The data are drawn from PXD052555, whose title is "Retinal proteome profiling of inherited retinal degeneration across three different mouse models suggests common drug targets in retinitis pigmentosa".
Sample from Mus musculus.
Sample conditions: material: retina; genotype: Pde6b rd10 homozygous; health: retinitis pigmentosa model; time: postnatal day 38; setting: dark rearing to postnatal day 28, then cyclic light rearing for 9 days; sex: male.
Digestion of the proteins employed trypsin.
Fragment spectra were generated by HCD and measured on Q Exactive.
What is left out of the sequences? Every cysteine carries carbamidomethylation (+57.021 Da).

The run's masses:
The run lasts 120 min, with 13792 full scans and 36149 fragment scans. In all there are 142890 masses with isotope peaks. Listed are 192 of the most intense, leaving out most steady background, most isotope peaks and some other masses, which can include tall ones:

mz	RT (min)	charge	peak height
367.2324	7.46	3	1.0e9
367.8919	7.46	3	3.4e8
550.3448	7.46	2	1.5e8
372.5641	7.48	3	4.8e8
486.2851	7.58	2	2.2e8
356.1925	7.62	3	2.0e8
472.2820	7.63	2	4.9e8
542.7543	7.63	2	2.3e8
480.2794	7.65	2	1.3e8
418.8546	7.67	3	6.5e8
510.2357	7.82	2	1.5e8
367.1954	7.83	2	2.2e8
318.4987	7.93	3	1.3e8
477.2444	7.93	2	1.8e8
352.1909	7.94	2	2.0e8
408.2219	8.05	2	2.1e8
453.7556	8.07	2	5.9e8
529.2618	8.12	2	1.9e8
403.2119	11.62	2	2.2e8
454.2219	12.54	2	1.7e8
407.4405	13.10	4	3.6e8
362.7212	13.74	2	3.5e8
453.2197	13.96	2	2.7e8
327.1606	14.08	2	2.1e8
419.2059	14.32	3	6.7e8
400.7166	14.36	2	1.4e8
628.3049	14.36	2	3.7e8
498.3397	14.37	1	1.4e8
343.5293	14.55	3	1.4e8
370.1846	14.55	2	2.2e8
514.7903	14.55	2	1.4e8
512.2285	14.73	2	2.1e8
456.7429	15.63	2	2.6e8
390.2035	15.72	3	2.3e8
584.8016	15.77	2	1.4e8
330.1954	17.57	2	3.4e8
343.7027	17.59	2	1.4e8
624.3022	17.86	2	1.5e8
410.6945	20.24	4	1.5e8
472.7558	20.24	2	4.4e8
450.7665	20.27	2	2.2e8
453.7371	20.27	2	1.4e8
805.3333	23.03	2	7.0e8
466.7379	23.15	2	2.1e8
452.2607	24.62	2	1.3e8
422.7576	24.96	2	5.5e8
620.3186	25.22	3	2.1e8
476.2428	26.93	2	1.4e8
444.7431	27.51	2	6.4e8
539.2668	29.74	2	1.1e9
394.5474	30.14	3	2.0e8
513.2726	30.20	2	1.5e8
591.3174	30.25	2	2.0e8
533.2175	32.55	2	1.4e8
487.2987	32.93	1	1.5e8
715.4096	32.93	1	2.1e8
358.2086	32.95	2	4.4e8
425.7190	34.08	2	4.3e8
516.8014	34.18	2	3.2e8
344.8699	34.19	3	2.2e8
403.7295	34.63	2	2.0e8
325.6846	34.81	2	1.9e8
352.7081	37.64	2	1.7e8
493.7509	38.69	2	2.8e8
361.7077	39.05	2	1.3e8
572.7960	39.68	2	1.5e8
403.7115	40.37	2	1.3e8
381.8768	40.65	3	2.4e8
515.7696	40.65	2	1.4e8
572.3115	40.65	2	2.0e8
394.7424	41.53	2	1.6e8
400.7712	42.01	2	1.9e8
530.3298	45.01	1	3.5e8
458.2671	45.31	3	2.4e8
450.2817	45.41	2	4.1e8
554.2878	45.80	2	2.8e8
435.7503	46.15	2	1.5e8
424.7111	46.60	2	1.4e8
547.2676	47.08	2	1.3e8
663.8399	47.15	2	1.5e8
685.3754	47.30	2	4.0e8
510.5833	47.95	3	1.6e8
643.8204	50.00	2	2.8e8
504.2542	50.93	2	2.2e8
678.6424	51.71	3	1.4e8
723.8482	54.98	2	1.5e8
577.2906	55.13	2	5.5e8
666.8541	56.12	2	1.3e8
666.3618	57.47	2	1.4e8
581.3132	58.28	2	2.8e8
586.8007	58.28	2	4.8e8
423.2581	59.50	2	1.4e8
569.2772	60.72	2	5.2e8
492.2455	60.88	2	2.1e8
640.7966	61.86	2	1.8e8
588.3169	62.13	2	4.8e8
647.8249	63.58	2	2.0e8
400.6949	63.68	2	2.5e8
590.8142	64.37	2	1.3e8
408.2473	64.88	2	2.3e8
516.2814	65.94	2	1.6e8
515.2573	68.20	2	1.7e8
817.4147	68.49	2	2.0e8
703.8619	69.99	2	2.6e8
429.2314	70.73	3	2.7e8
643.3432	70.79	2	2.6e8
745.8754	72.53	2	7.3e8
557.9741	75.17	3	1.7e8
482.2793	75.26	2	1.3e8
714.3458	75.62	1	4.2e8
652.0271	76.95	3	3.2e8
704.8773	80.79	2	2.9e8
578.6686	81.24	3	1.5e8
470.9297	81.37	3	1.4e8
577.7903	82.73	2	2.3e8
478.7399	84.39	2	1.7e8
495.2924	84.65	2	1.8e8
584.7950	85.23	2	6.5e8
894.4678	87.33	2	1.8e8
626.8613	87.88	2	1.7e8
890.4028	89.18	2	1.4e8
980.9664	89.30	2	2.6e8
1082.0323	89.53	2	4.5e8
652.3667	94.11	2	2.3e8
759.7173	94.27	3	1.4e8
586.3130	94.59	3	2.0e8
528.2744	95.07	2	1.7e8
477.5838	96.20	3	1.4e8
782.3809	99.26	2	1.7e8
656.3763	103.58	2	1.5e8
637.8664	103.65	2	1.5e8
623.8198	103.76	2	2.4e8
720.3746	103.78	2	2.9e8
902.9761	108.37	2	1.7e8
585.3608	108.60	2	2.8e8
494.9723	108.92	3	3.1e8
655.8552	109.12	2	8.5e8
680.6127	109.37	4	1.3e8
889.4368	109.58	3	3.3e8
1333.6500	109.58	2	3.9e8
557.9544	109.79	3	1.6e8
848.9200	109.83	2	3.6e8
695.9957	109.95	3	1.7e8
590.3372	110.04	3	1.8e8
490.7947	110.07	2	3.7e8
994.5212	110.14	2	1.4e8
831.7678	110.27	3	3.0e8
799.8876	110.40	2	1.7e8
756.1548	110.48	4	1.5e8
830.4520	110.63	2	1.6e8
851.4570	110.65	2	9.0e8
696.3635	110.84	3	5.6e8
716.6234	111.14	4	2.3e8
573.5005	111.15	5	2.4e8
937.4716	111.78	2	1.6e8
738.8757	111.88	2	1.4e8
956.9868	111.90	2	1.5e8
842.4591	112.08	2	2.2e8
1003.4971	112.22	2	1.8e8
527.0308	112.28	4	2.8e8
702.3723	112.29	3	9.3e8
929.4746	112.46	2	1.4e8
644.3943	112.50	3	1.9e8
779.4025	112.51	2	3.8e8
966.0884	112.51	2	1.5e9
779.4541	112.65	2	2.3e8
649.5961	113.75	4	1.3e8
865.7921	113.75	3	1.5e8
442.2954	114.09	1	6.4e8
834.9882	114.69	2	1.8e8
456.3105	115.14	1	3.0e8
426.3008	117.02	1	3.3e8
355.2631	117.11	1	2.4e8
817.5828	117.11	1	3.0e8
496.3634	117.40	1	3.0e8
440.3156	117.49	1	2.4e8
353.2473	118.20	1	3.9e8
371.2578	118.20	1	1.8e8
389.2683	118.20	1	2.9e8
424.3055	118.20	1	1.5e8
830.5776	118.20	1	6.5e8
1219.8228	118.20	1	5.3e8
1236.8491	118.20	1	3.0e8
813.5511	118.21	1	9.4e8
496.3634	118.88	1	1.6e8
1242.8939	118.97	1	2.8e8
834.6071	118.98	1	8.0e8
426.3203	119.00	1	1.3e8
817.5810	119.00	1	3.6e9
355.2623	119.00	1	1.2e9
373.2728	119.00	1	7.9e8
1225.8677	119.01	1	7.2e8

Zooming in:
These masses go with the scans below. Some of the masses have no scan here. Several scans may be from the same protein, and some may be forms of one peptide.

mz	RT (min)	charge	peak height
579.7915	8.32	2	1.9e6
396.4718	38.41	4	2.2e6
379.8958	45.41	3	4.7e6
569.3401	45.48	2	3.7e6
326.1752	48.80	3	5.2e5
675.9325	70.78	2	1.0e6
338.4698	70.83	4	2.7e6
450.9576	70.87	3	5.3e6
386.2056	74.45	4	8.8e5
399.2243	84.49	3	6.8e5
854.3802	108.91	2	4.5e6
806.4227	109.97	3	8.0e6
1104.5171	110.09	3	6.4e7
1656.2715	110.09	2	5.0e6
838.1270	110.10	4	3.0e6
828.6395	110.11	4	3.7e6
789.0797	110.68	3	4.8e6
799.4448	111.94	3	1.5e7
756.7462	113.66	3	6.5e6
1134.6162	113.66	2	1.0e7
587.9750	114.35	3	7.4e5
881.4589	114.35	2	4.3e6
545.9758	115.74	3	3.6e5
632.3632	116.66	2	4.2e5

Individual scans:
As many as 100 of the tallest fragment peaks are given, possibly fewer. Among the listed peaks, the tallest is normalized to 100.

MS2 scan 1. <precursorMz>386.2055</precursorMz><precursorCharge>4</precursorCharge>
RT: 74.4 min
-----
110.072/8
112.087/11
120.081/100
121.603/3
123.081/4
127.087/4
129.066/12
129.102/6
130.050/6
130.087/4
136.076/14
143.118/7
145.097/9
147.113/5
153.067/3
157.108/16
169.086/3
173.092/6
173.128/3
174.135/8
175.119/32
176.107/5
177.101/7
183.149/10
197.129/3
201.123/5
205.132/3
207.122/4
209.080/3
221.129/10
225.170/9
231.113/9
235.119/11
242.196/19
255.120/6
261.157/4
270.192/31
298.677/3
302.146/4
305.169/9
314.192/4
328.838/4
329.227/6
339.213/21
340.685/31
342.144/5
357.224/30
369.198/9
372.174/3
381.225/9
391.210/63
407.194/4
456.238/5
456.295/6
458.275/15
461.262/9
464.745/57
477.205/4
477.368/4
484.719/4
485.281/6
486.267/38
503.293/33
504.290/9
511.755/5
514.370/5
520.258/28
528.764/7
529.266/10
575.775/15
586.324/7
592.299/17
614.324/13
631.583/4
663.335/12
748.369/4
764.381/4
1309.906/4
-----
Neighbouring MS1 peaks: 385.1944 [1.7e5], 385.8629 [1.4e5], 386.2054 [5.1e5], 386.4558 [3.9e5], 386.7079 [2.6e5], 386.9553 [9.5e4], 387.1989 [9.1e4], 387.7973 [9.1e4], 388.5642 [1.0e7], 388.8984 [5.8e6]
Peak identities:
112.087: imm. R-NH3
120.081: imm. F
127.087: b2-NH3++
145.097: internal TA-CO
157.108: y1-H2O
173.092: internal TA
173.128: internal IS-CO
175.119: y1
201.123: internal IS
242.196: a2
270.192: b2
305.169: y4++
314.192: y2-NH3
329.227: a3
339.213: b3-H2O
340.685: y5++
357.224: b3
391.210: y6++
458.275: a4
461.262: y3-NH3
464.745: y7++
486.267: b4
520.258: y8-NH3++
592.299: y4-NH3
614.324: b5
663.335: y5-NH3
764.381: y6-NH3
Peptide call: RISEQFTAMFRR - confident, 99%
Protein: Tubulin beta-4B chain (Tubb4b, P68372) (or a close relative)

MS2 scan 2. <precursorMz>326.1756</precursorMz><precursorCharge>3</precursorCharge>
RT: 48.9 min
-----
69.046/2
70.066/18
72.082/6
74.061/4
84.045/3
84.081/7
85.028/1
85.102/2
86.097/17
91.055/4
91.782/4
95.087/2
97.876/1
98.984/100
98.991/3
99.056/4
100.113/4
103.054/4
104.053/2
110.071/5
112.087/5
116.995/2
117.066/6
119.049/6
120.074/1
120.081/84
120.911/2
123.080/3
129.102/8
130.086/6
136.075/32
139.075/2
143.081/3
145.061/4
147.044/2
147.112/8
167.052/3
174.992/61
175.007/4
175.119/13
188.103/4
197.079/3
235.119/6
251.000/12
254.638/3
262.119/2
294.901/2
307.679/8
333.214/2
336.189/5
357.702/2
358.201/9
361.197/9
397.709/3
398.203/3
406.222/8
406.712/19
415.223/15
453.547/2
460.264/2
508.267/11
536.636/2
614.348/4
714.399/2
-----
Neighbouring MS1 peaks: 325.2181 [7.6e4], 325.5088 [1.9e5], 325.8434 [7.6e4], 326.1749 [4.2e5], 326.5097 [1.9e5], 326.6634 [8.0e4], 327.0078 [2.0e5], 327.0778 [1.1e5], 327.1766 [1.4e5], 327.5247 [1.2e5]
Peak identities:
70.066: imm. P
74.061: imm. T
112.087: imm. R-NH3
120.081: imm. F
175.119: y1
262.119: b2
307.679: y4++
358.201: y5++
406.222: y6-H2O++
406.712: y6-NH3++
415.223: y6++
614.348: y4
Peptide call: FNTPWRR - fairly confident, 90%
Protein: Vesicular glutamate transporter 1 (Slc17a7, Q3TXX4) (or a close relative)

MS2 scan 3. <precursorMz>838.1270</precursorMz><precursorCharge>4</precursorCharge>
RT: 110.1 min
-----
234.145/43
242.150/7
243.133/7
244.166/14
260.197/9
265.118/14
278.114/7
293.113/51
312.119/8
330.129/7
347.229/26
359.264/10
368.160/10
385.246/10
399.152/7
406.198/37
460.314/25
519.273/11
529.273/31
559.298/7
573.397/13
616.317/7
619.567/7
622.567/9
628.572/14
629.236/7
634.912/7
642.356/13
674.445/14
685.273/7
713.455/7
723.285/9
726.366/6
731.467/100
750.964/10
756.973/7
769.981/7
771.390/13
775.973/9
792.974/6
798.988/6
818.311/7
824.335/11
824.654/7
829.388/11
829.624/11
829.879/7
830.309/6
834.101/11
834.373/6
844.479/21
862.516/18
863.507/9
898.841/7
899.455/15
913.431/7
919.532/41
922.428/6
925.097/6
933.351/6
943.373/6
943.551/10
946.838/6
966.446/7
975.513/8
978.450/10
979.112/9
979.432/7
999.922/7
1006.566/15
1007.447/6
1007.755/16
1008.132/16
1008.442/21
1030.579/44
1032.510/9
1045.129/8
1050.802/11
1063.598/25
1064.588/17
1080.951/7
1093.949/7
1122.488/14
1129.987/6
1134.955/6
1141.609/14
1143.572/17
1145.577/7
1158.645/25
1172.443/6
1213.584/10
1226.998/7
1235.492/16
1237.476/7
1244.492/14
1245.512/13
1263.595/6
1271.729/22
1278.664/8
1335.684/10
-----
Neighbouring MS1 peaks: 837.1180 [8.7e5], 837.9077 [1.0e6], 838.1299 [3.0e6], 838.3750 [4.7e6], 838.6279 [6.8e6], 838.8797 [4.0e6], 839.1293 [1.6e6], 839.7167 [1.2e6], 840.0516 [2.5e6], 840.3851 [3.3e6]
Peak identities:
234.145: y2
312.119: b3-H2O
330.129: b3
347.229: y3
385.246: internal GTLL
399.152: b4-H2O
460.314: y4
573.397: y5
674.445: y6
713.455: y7-H2O
731.467: y7
862.516: y8
898.841: b15-H2O++
919.532: y9
925.097: y27+++
978.450: y28+++
1006.566: y10
1007.447: y29+++
1063.598: y11
1134.955: b21-H2O++
1235.492: b24-H2O++
1244.492: b24++
1278.664: y14
1335.684: y15
Peptide call: EAESCDCLQGFQLTHSLGGGTGSGMGTLLISK with a calcium ion in place of two protons (+37.947 Da) (unlocalised) - tentative, 40%; alternatively anything else - tentative, 60%
Protein: Tubulin beta-4B chain (Tubb4b, P68372) (or a close relative), if the peptide is right

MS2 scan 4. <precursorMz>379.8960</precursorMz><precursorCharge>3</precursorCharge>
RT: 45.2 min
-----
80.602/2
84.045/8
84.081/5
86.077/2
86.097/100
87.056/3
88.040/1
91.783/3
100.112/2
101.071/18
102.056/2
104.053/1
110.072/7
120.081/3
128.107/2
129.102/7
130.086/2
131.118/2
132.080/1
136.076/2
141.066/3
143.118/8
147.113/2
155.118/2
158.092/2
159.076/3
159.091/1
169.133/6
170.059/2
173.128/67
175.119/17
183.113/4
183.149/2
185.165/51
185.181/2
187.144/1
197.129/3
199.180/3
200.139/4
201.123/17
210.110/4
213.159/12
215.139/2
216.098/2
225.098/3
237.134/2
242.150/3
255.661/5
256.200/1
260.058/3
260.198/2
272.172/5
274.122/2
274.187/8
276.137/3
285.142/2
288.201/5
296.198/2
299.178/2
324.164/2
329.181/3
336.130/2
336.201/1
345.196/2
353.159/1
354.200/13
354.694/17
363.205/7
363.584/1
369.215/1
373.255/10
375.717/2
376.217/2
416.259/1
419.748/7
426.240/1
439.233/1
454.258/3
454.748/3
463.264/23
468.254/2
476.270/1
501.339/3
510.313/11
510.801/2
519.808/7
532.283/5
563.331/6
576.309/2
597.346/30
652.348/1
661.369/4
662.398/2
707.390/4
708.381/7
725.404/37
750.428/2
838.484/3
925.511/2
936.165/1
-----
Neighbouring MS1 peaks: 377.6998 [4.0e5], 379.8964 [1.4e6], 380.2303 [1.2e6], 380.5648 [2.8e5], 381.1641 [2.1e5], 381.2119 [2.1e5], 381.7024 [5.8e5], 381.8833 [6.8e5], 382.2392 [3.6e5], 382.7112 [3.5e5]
Peak identities:
84.045: imm. Q-NH3
86.097: imm. L/I
101.071: imm. Q
110.072: imm. H
158.092: y1-NH3
173.128: internal LS-CO
175.119: y1
183.113: internal LS-H2O
185.165: a2
201.123: internal LS
213.159: b2
216.098: internal QS
225.098: internal SH
237.134: internal HV
242.150: internal IQ
255.661: y4++
274.187: y2
299.178: y5++
324.164: internal SHV
329.181: internal SIQ
336.201: internal HVV
353.159: internal QSH
354.200: y6-H2O++
354.694: y6-NH3++
363.205: y6++
373.255: y3
419.748: y7++
454.258: y8-H2O++
454.748: y8-NH3++
463.264: y8++
510.313: y4
510.801: y9-H2O++
519.808: y9++
597.346: y5
707.390: y6-H2O
708.381: y6-NH3
725.404: y6
838.484: y7
925.511: y8
Peptide call: VLSIQSHVVR - confident, 99%
Protein: Pyridoxal kinase (Pdxk, Q8K183)

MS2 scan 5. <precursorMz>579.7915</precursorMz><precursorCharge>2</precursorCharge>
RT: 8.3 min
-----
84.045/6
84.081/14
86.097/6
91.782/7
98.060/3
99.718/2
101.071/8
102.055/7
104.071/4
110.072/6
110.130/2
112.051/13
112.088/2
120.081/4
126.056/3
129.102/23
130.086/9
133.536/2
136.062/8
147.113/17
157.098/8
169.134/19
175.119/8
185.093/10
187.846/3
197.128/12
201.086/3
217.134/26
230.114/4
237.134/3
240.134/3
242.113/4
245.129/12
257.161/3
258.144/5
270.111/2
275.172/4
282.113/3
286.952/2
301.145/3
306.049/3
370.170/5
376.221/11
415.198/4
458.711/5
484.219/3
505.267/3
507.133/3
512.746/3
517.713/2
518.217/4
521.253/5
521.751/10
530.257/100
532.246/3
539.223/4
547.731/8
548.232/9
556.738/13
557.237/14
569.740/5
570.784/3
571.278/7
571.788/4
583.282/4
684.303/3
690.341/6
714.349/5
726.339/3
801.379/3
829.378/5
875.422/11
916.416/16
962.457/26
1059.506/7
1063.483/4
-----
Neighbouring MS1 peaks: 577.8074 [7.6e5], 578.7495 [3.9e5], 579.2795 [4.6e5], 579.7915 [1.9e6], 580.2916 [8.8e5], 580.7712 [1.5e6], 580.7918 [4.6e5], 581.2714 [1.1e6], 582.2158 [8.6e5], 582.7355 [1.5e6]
Peak identities:
84.045: imm. E-H2O
84.081: imm. K-NH3
101.071: imm. Q
102.055: imm. E
129.102: y1-H2O
130.086: y1-NH3
147.113: y1
157.098: internal PS-CO
169.134: a2
185.093: internal PS
197.128: b2
201.086: internal AE
230.114: internal TQ
242.113: internal PSG
257.161: y2-H2O
258.144: y2-NH3
275.172: y2
370.170: internal PSGQ
376.221: y3
505.267: y4
521.253: y10-H2O++
521.751: y10-NH3++
530.257: y10++
570.784: parent-H2O++
571.278: parent-NH3++
583.282: b6
690.341: y6
801.379: y7-NH3
875.422: y8
962.457: y9
1059.506: y10
Peptide call: VPSGQNAETQK - confident, 99%
Protein: N-alpha-acetyltransferase 50 (Naa50, Q6PGB6)

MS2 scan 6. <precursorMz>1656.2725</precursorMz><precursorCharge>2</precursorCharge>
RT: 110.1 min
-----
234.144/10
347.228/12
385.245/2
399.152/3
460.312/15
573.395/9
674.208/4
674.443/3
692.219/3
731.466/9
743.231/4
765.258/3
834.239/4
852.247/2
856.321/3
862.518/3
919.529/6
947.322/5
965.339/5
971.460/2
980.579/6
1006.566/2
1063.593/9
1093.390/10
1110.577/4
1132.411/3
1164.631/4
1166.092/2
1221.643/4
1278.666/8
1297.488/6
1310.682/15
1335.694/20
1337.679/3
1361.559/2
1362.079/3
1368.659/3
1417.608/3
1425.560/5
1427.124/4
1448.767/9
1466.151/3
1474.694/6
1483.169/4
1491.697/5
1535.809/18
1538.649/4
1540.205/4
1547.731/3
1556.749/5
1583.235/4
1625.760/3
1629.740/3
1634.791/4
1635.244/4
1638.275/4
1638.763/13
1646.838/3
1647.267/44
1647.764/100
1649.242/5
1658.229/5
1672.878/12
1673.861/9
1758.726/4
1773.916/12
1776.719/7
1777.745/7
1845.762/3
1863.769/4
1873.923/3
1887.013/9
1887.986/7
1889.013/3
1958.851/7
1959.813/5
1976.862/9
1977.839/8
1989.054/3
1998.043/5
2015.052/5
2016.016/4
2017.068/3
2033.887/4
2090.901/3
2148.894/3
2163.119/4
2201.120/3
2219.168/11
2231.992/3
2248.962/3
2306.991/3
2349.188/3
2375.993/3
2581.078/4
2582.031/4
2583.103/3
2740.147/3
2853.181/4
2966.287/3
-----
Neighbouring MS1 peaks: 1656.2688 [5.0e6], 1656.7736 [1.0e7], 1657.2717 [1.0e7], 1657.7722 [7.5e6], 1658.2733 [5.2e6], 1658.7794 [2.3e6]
Peak identities:
234.144: y2
347.228: y3
385.245: internal GTLL
399.152: b4-H2O
460.312: y4
573.395: y5
674.208: b6-H2O
674.443: y6
692.219: b6
731.466: y7
834.239: b7-H2O
852.247: b7
862.518: y8
919.529: y9
947.322: b8-H2O
965.339: b8
1006.566: y10
1063.593: y11
1093.390: b9
1132.411: b10-H2O
1164.631: y12
1221.643: y13
1278.666: y14
1297.488: b11
1310.682: y26++
1335.694: y15
1361.559: b27-NH3++
1417.608: b28-H2O++
1425.560: b12
1448.767: y16
1483.169: b29++
1491.697: y29++
1535.809: y17
1538.649: b13
1547.731: y30-NH3++
1583.235: b31++
1647.267: parent-H2O++
1647.764: parent-NH3++
1672.878: y18
1758.726: b15-H2O
1773.916: y19
1776.719: b15
1845.762: b16-H2O
1863.769: b16
1887.013: y20
1958.851: b17-H2O
1959.813: b17-NH3
1976.862: b17
1998.043: y21-NH3
2015.052: y21
2033.887: b18
2090.901: b19
2201.120: y23-H2O
2219.168: y23
2248.962: b21
2375.993: b23-NH3
2581.078: b25
Peptide call: EAESCDCLQGFQLTHSLGGGTGSGMGTLLISK - confident, 99%
Protein: Tubulin beta-4B chain (Tubb4b, P68372) (or a close relative)

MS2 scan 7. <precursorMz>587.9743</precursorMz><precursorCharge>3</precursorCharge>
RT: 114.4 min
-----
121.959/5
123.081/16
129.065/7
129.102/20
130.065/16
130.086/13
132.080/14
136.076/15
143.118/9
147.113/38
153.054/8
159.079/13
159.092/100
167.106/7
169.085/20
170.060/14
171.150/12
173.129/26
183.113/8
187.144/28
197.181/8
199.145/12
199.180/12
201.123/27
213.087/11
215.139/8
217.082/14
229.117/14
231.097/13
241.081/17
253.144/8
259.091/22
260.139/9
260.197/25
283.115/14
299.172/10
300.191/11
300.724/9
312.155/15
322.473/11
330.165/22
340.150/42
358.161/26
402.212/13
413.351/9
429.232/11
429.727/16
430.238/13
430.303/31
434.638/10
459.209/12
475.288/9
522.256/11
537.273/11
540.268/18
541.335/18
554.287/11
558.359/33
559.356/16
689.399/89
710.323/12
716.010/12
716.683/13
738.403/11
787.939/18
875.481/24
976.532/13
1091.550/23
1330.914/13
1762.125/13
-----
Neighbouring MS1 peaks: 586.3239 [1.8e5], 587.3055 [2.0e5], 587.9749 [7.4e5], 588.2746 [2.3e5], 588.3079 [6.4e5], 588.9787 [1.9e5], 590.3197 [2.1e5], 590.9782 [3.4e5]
Peak identities:
129.102: y1-H2O
130.086: y1-NH3
147.113: y1
159.092: imm. W
171.150: internal VV-CO
173.129: internal VT-CO
183.113: internal VT-H2O
187.144: y3++
199.145: internal VV
201.123: internal VT
215.139: internal TI
217.082: internal DT
229.117: internal EV
231.097: a2
241.081: b2-H2O
259.091: b2
260.197: y2
299.172: internal QGL
300.191: internal VVT
330.165: a3
340.150: b3-H2O
358.161: b3
429.232: internal EVVT
429.727: y7-NH3++
430.303: y4
537.273: y9-H2O++
540.268: b5-H2O
541.335: y5-NH3
558.359: y5
689.399: y6
875.481: y7
976.532: y8
1091.550: y9
Peptide call: EEVVTIDTWMQGLLK - confident, 99%
Protein: Glutathione S-transferase P 1 (Gstp1, P19157) (or a close relative)

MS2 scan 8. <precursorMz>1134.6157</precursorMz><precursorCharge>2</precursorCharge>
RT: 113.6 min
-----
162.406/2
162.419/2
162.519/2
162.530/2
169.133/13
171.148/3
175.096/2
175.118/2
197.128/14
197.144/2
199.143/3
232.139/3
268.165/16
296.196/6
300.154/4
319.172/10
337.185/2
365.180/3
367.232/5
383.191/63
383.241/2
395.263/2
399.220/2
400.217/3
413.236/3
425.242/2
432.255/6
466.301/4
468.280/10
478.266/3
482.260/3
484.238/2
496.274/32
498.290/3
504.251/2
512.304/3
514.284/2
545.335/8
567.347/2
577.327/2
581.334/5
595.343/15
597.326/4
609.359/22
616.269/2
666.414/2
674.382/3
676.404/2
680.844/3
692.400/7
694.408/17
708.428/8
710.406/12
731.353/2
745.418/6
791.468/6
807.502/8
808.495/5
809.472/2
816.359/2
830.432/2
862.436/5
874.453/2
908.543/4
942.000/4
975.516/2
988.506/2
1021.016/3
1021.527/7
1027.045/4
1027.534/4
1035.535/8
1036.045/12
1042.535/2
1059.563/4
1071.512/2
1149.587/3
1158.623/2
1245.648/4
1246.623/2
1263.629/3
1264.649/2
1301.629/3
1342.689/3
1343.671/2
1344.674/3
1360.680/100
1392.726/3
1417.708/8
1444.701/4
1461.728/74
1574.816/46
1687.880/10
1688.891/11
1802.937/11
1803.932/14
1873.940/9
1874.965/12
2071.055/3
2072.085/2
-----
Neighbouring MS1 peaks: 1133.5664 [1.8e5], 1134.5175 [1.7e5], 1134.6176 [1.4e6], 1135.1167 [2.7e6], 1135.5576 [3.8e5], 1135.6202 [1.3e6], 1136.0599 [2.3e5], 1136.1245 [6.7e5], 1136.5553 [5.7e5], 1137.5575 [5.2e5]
Peak identities:
169.133: internal VP-CO
171.148: a2
175.118: y1
197.128: internal VP
199.143: b2
232.139: y2
268.165: internal PVA
296.196: b3
300.154: internal ADI
319.172: y3
367.232: internal VPVA
383.191: internal PVAD
395.263: b4
399.220: internal VADI
413.236: internal ADII
432.255: y4
466.301: b5
496.274: internal PVADI
545.335: y5
581.334: b6
609.359: internal PVADII
616.269: internal PNQFE
666.414: a7
674.382: y6
676.404: b7-H2O
680.844: y12++
694.408: b7
745.418: y7
807.502: b8
874.453: y8
908.543: b9
1021.527: y9
1035.535: y19++
1036.045: y19++ isotope
1149.587: y10
1263.629: y11
1360.680: y12
1444.701: y13-NH3
1461.728: y13
1574.816: y14
1687.880: y15
1688.891: y15 isotope
1802.937: y16
1803.932: y16 isotope
1873.940: y17
Peptide call: VVPVADIITPNQFEAELLSGR - confident, 99%
Protein: Pyridoxal kinase (Pdxk, Q8K183)
Likely co-fragmented peptide: NFESLSEAFSVASAAAALSQNR (2+, m/z 1135.56): y4 504.251, y12 1158.623, y13 1245.648, y14 1392.726

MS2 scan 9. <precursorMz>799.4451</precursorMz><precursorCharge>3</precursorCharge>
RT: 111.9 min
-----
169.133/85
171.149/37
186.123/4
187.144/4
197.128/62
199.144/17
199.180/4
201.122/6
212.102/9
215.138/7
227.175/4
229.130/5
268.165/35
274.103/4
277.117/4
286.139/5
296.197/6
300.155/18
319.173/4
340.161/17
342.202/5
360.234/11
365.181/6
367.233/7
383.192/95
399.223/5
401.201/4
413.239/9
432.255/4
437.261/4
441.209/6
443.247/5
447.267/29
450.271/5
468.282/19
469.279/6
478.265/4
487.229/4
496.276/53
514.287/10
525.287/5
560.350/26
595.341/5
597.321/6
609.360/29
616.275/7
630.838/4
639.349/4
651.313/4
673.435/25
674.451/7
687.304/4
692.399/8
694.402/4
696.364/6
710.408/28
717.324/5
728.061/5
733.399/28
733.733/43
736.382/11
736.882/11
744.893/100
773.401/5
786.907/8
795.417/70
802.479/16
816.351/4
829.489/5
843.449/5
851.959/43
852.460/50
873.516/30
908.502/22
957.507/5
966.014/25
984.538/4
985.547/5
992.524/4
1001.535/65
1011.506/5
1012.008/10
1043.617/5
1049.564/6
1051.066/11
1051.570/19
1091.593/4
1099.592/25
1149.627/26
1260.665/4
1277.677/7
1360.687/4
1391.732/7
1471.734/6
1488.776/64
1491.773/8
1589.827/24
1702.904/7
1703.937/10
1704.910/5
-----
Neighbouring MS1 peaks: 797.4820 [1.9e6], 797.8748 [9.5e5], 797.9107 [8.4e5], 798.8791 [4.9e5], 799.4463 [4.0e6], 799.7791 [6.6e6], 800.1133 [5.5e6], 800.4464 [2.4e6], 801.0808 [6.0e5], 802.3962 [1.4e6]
Relative to scan 8, the neutral mass is about 128.10 Da heavier. Shared peaks include that scan's b2 and b3. Moved by the same mass: that scan's y2 to 360.234 (y3 here), y3 to 447.267 (y4 here), y4 to 560.350 (y5 here), y5 to 673.435 (y6 here), y6 to 802.479 (y7 here).
Peak identities:
169.133: internal VP-CO
171.149: a2
187.144: internal IT-CO
197.128: internal VP
199.144: b2
199.180: internal II-CO
201.122: internal LS
212.102: internal PN
215.138: internal IT
227.175: internal II
268.165: internal PVA
277.117: internal FE
286.139: internal VAD
296.197: b3
300.155: internal ADI
340.161: internal PNQ
342.202: internal DII
360.234: y3
367.233: internal VPVA
383.192: internal PVAD
399.223: internal VADI
413.239: internal ADII
437.261: y8++
441.209: internal TPNQ
443.247: internal DIIT
447.267: y4
487.229: internal PNQF
496.276: internal PVADI
560.350: y5
609.360: internal PVADII
616.275: internal PNQFE
630.838: y11-NH3++
639.349: y11++
673.435: y6
687.304: internal PNQFEA
696.364: y12++
733.399: y20+++
733.733: y20+++ isotope
736.382: y13-NH3++
736.882: y13-NH3++ isotope
744.893: y13++
786.907: y14-NH3++
795.417: y14++
802.479: y7
843.449: y15-NH3++
851.959: y15++
852.460: y15++ isotope
873.516: y8
908.502: y16++
957.507: y17-NH3++
966.014: y17++
984.538: y9-H2O
985.547: y9-H2O isotope
992.524: y18-H2O++
1001.535: y18++
1051.066: y19++
1051.570: y19++ isotope
1099.592: y20++
1149.627: y10
1260.665: y11-NH3
1277.677: y11
1391.732: y12
1488.776: y13
1589.827: y14
1702.904: y15
Peptide call: VVPVADIITPNQFEAELLSGRK - confident, 99%
Protein: Pyridoxal kinase (Pdxk, Q8K183)

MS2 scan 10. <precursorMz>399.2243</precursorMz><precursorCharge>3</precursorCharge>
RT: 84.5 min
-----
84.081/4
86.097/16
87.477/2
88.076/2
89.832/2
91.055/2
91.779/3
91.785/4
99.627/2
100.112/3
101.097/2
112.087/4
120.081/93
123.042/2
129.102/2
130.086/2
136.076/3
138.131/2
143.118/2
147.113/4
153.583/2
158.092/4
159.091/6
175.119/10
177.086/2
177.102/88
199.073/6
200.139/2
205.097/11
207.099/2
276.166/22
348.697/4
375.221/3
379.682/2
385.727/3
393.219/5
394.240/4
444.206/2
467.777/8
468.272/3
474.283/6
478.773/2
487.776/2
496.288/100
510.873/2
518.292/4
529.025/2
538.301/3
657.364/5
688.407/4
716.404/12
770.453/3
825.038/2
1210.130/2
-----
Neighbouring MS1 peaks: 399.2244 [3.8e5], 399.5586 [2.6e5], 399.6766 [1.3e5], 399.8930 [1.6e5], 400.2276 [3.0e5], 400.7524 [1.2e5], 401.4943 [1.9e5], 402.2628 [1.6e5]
Peak identities:
86.097: imm. L/I
112.087: imm. R-NH3
120.081: imm. F
158.092: y1-NH3
175.119: y1
177.102: a2
205.097: b2
276.166: y2
385.727: y6-NH3++
393.219: parent-H2O+++
394.240: y6++
467.777: y7++
474.283: internal GFIR
487.776: y8-NH3++
496.288: y8++
518.292: y4
657.364: y5-NH3
770.453: y6-NH3
Peptide call: GFGFIRLETR - confident, 99%
Protein: Non-POU domain-containing octamer-binding protein (Nono, Q99K48)

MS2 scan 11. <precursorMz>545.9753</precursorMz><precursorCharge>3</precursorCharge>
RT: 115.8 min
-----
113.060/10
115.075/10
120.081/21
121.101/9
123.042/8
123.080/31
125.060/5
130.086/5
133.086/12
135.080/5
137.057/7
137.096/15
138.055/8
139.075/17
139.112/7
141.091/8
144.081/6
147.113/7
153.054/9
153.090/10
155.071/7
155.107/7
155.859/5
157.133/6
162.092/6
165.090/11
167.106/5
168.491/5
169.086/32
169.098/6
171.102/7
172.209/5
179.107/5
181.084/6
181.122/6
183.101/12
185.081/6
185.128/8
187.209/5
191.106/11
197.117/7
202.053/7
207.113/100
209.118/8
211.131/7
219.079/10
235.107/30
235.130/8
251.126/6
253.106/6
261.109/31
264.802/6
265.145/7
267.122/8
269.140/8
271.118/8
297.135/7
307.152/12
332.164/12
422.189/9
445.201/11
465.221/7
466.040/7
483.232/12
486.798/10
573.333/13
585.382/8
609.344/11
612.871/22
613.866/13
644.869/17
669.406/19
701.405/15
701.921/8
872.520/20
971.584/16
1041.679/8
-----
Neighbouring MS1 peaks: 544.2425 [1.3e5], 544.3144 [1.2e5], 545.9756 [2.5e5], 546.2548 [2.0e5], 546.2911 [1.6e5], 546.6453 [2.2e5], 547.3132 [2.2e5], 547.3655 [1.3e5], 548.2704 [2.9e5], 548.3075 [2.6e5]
Peak identities:
120.081: imm. F
130.086: y1-NH3
147.113: y1
207.113: a2
235.107: b2
332.164: internal LAM[+15.9949]
609.344: y10++
612.871: y11-CH4SO++
644.869: y11++
669.406: y12-CH4SO++
701.405: y12++
872.520: y7
971.584: y8
Peptide call: SFLAM[+15.9949]VVDIVRELK - fairly confident, 90%
Protein: Pyridoxal kinase (Pdxk, Q8K183)

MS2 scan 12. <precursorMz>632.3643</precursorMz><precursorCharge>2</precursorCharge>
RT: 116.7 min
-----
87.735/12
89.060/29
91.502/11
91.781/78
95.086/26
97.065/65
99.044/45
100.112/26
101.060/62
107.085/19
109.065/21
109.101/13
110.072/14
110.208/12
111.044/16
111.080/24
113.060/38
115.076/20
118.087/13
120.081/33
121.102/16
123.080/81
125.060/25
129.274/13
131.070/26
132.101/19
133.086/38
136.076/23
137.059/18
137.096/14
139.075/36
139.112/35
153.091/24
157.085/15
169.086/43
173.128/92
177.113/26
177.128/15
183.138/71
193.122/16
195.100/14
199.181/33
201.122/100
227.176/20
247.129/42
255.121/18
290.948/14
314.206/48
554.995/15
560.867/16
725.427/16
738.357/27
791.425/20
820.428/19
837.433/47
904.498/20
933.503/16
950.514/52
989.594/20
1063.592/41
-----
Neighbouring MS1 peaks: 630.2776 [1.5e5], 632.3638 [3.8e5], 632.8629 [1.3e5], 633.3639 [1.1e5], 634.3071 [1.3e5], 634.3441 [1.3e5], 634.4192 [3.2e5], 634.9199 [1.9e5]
Peak identities:
132.101: y1
173.128: a2
201.122: b2
247.129: y2
314.206: b3
738.357: y6
791.425: b7
837.433: y7
904.498: b8
950.514: y8
1063.592: y9
Peptide call: SLLLVDQLIDL, carrying a sodium ion in place of a proton (+21.982 Da) at an undetermined site - fairly confident, 90%
Protein: AP2-associated protein kinase 1 (Aak1, Q3UHJ0)

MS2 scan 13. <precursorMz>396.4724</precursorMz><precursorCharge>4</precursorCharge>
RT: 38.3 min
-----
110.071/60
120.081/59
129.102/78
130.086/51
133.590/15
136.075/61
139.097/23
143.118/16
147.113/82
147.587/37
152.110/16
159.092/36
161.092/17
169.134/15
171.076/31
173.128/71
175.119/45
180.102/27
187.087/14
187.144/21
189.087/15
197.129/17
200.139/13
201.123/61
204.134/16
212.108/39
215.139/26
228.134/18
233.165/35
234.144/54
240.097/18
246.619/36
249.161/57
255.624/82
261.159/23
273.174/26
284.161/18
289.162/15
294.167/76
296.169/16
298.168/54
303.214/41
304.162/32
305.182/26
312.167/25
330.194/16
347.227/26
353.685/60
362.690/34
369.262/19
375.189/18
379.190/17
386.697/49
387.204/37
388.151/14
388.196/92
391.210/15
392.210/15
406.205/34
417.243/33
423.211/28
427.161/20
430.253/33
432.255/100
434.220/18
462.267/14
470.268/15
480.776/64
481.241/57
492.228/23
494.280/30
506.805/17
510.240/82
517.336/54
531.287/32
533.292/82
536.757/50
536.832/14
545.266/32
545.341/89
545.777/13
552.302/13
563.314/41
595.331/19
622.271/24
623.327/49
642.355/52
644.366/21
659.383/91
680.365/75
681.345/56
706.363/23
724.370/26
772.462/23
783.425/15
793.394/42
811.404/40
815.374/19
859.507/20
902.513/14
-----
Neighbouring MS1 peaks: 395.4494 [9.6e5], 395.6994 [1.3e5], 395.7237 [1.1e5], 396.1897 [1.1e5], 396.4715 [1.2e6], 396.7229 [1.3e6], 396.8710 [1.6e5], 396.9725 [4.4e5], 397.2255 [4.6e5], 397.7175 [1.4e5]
Peak identities:
110.071: imm. H
129.102: y1-H2O
130.086: y1-NH3
147.113: y1
147.587: b2++
152.110: y2++
161.092: internal TS-CO
171.076: internal TS-H2O
173.128: internal SL-CO
187.144: internal LT-CO
189.087: internal TS
197.129: internal LT-H2O
200.139: internal LN-CO
201.123: internal SL
212.108: b3++
215.139: internal LT
228.134: internal LN
246.619: b4-H2O++
255.624: b4++
273.174: y4++
294.167: b2
303.214: y2
312.167: b5++
330.194: y5++
353.685: b6-H2O++
362.690: b6++
392.210: parent-NH3++++
406.205: b7++
423.211: b3
430.253: y7++
432.255: y3
480.776: y8++
492.228: b4-H2O
510.240: b4
545.341: y4
595.331: a5
623.327: b5
642.355: y5-NH3
659.383: y5
706.363: b6-H2O
724.370: b6
772.462: y6
793.394: b7-H2O
811.404: b7
859.507: y7
Peptide call: RHESLTSLNLERK - confident, 99%
Protein: Protein FAM162A (Fam162a, Q9D6U8)

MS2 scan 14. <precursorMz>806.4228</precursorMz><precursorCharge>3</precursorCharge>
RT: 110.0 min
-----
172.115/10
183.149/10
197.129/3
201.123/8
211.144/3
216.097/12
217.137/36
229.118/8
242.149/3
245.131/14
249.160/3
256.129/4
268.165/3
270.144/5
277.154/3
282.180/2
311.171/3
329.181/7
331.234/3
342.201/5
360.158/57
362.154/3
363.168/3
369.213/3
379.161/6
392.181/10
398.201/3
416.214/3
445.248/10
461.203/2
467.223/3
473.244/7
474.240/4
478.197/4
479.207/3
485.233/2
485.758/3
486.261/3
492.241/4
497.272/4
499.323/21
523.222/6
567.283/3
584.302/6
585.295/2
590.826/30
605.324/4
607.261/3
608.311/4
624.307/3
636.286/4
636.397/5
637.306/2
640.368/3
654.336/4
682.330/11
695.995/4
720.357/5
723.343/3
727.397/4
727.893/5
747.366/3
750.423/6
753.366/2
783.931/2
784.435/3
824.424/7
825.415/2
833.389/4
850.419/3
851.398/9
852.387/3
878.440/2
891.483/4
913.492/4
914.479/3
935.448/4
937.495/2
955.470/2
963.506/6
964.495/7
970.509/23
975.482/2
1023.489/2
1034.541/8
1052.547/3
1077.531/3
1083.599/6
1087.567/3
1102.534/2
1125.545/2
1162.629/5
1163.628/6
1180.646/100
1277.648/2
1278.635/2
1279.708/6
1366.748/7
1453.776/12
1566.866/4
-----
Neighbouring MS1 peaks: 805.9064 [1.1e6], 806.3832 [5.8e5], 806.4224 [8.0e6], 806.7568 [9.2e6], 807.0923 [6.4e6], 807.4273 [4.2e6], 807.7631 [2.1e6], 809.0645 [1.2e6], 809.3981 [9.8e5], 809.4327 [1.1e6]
Peak identities:
183.149: internal PI-CO
197.129: internal VP
201.123: y2-NH3
211.144: internal PI
216.097: internal SQ
217.137: a2
229.118: internal LD
242.149: internal QI
245.131: b2
249.160: internal LY-CO
268.165: internal PIG
277.154: internal LY
282.180: internal PAL
311.171: internal SQI-H2O
329.181: internal SQI
331.234: y3
342.201: internal LDL
360.158: b3
379.161: internal YSQ
392.181: internal DLY
416.214: internal SQIS
445.248: a4
473.244: b4
485.758: y9++
486.261: y9++ isotope
499.323: y5
590.826: y11++
640.368: y12++
682.330: internal PIGYNH
723.343: b6
727.397: y14++
727.893: y14++ isotope
750.423: y7
783.931: y15++
784.435: y15++ isotope
833.389: b7-H2O
851.398: b7
891.483: y17++
913.492: y8
970.509: y9
1083.599: y10
1163.628: y11-NH3
1180.646: y11
1279.708: y12
1366.748: y13
1453.776: y14
1566.866: y15
Peptide call: MLDLYSQISSVPIGYNHPALAK - confident, 99%
Protein: 4-aminobutyrate aminotransferase, mitochondrial (Abat, P61922)

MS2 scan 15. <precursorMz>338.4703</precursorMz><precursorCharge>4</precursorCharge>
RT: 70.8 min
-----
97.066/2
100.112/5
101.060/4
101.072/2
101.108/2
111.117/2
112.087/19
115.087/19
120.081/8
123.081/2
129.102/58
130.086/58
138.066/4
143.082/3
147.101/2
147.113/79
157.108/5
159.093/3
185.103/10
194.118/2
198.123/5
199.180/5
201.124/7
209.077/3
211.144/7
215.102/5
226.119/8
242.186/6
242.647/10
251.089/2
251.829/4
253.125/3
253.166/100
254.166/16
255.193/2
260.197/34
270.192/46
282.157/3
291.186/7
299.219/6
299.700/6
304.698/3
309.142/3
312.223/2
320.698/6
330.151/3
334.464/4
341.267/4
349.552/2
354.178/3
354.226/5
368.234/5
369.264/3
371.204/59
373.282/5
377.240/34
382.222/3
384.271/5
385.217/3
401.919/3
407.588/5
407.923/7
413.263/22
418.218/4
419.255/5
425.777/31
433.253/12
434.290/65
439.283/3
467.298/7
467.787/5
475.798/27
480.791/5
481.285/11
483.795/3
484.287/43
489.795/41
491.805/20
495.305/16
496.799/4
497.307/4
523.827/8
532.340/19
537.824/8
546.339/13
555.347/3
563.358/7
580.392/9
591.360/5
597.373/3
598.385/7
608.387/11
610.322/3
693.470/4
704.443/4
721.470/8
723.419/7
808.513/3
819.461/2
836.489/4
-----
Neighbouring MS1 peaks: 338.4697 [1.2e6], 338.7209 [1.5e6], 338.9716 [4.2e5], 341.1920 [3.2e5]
Peak identities:
101.072: imm. Q
101.108: imm. K
112.087: imm. R-NH3
129.102: y1-H2O
130.086: y1-NH3
147.113: y1
198.123: internal PQ-CO
215.102: internal VD
226.119: internal PQ
242.186: y2-H2O
242.647: b4++
251.829: b6+++
253.166: b2-NH3
260.197: y2
270.192: b2
291.186: y5-NH3++
299.700: y5++
341.267: a3
368.234: b6-H2O++
369.264: b3
371.204: internal RVD
373.282: y3
377.240: b6++
382.222: internal RPQ
385.217: internal DIR
413.263: y10+++
425.777: y7-NH3++
434.290: y7++
480.791: b8-H2O++
481.285: b8-NH3++
484.287: b4
489.795: b8++
491.805: y8++
495.305: internal IRPQ
532.340: y9-H2O++
537.824: b9-NH3++
546.339: b9++
597.373: b5
Peptide call: LRVDIRPQLLK - confident, 99%
Protein: Heterochromatin protein 1-binding protein 3 (Hp1bp3, Q3TEA8)

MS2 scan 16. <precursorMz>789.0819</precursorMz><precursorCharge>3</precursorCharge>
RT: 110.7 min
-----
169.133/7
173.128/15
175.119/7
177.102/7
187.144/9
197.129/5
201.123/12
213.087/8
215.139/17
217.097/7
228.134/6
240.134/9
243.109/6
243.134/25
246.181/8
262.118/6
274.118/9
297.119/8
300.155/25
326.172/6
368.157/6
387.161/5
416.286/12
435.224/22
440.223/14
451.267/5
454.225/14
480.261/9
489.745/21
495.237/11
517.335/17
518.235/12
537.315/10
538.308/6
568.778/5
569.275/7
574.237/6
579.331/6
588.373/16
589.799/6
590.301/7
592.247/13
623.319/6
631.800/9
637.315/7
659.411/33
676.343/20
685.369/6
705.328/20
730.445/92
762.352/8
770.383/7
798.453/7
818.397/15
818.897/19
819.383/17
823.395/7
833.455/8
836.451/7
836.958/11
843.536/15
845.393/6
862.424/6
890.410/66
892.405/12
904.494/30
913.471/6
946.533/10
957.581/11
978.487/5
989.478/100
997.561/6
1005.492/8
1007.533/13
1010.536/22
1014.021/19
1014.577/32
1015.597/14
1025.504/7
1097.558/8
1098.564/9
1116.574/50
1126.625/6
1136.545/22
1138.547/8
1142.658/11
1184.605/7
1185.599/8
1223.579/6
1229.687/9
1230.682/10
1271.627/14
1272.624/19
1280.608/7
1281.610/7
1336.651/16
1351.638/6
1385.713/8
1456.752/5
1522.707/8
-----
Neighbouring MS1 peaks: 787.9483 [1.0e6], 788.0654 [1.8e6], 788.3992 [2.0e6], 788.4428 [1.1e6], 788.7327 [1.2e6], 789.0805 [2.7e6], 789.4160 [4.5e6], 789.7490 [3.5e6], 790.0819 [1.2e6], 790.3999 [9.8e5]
Peak identities: none
Peptide call: unidentified

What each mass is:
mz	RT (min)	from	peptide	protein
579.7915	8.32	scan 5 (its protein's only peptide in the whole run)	VPSGQNAETQK	Naa50 (rests on one peptide)
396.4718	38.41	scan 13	RHESLTSLNLERK	Fam162a
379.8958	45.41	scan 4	VLSIQSHVVR	Pdxk
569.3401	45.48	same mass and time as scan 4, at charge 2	VLSIQSHVVR	Pdxk
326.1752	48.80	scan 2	FNTPWRR	Slc17a7 (or a close relative)
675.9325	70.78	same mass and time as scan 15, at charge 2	LRVDIRPQLLK	Hp1bp3
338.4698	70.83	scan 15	LRVDIRPQLLK	Hp1bp3
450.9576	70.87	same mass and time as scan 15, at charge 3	LRVDIRPQLLK	Hp1bp3
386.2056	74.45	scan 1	RISEQFTAMFRR	Tubb4b (or a close relative)
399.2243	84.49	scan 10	GFGFIRLETR	Nono
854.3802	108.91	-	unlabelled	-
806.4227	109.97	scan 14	MLDLYSQISSVPIGYNHPALAK	Abat
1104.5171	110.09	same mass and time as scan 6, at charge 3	EAESCDCLQGFQLTHSLGGGTGSGMGTLLISK	Tubb4b (or a close relative)
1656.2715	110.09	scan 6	EAESCDCLQGFQLTHSLGGGTGSGMGTLLISK	Tubb4b (or a close relative)
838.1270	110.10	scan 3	EAESCDCLQGFQLTHSLGGGTGSGMGTLLISK + a calcium ion in place of two protons (+37.947 Da) (site open) (only a guess)	Tubb4b (or a close relative), if the peptide is right
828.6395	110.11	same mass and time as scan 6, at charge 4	EAESCDCLQGFQLTHSLGGGTGSGMGTLLISK	Tubb4b (or a close relative)
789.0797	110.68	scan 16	unlabelled	-
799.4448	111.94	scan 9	VVPVADIITPNQFEAELLSGRK	Pdxk
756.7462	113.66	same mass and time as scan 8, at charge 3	VVPVADIITPNQFEAELLSGR	Pdxk
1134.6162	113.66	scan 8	VVPVADIITPNQFEAELLSGR	Pdxk
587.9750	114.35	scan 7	EEVVTIDTWMQGLLK	Gstp1 (or a close relative)
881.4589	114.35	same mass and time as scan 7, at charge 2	EEVVTIDTWMQGLLK	Gstp1 (or a close relative)
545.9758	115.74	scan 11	SFLAM[+15.9949]VVDIVRELK	Pdxk
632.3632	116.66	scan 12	SLLLVDQLIDL and a sodium ion in place of a proton (+21.982 Da), position not fixed by the fragments	Aak1

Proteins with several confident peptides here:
- Scans 1 and 6: 2 peptides of Tubulin beta-4B chain (Tubb4b, P68372). These scans cover residues 123-154 and 380-391 of its 445 residues. Each could also come from a close relative. Scan 3 may belong here too.
- Scans 4, 8, 9 and 11: 4 peptides of Pyridoxal kinase (Pdxk, Q8K183). These scans cover residues 7-16, 89-102 and 140-161 of its 312 residues.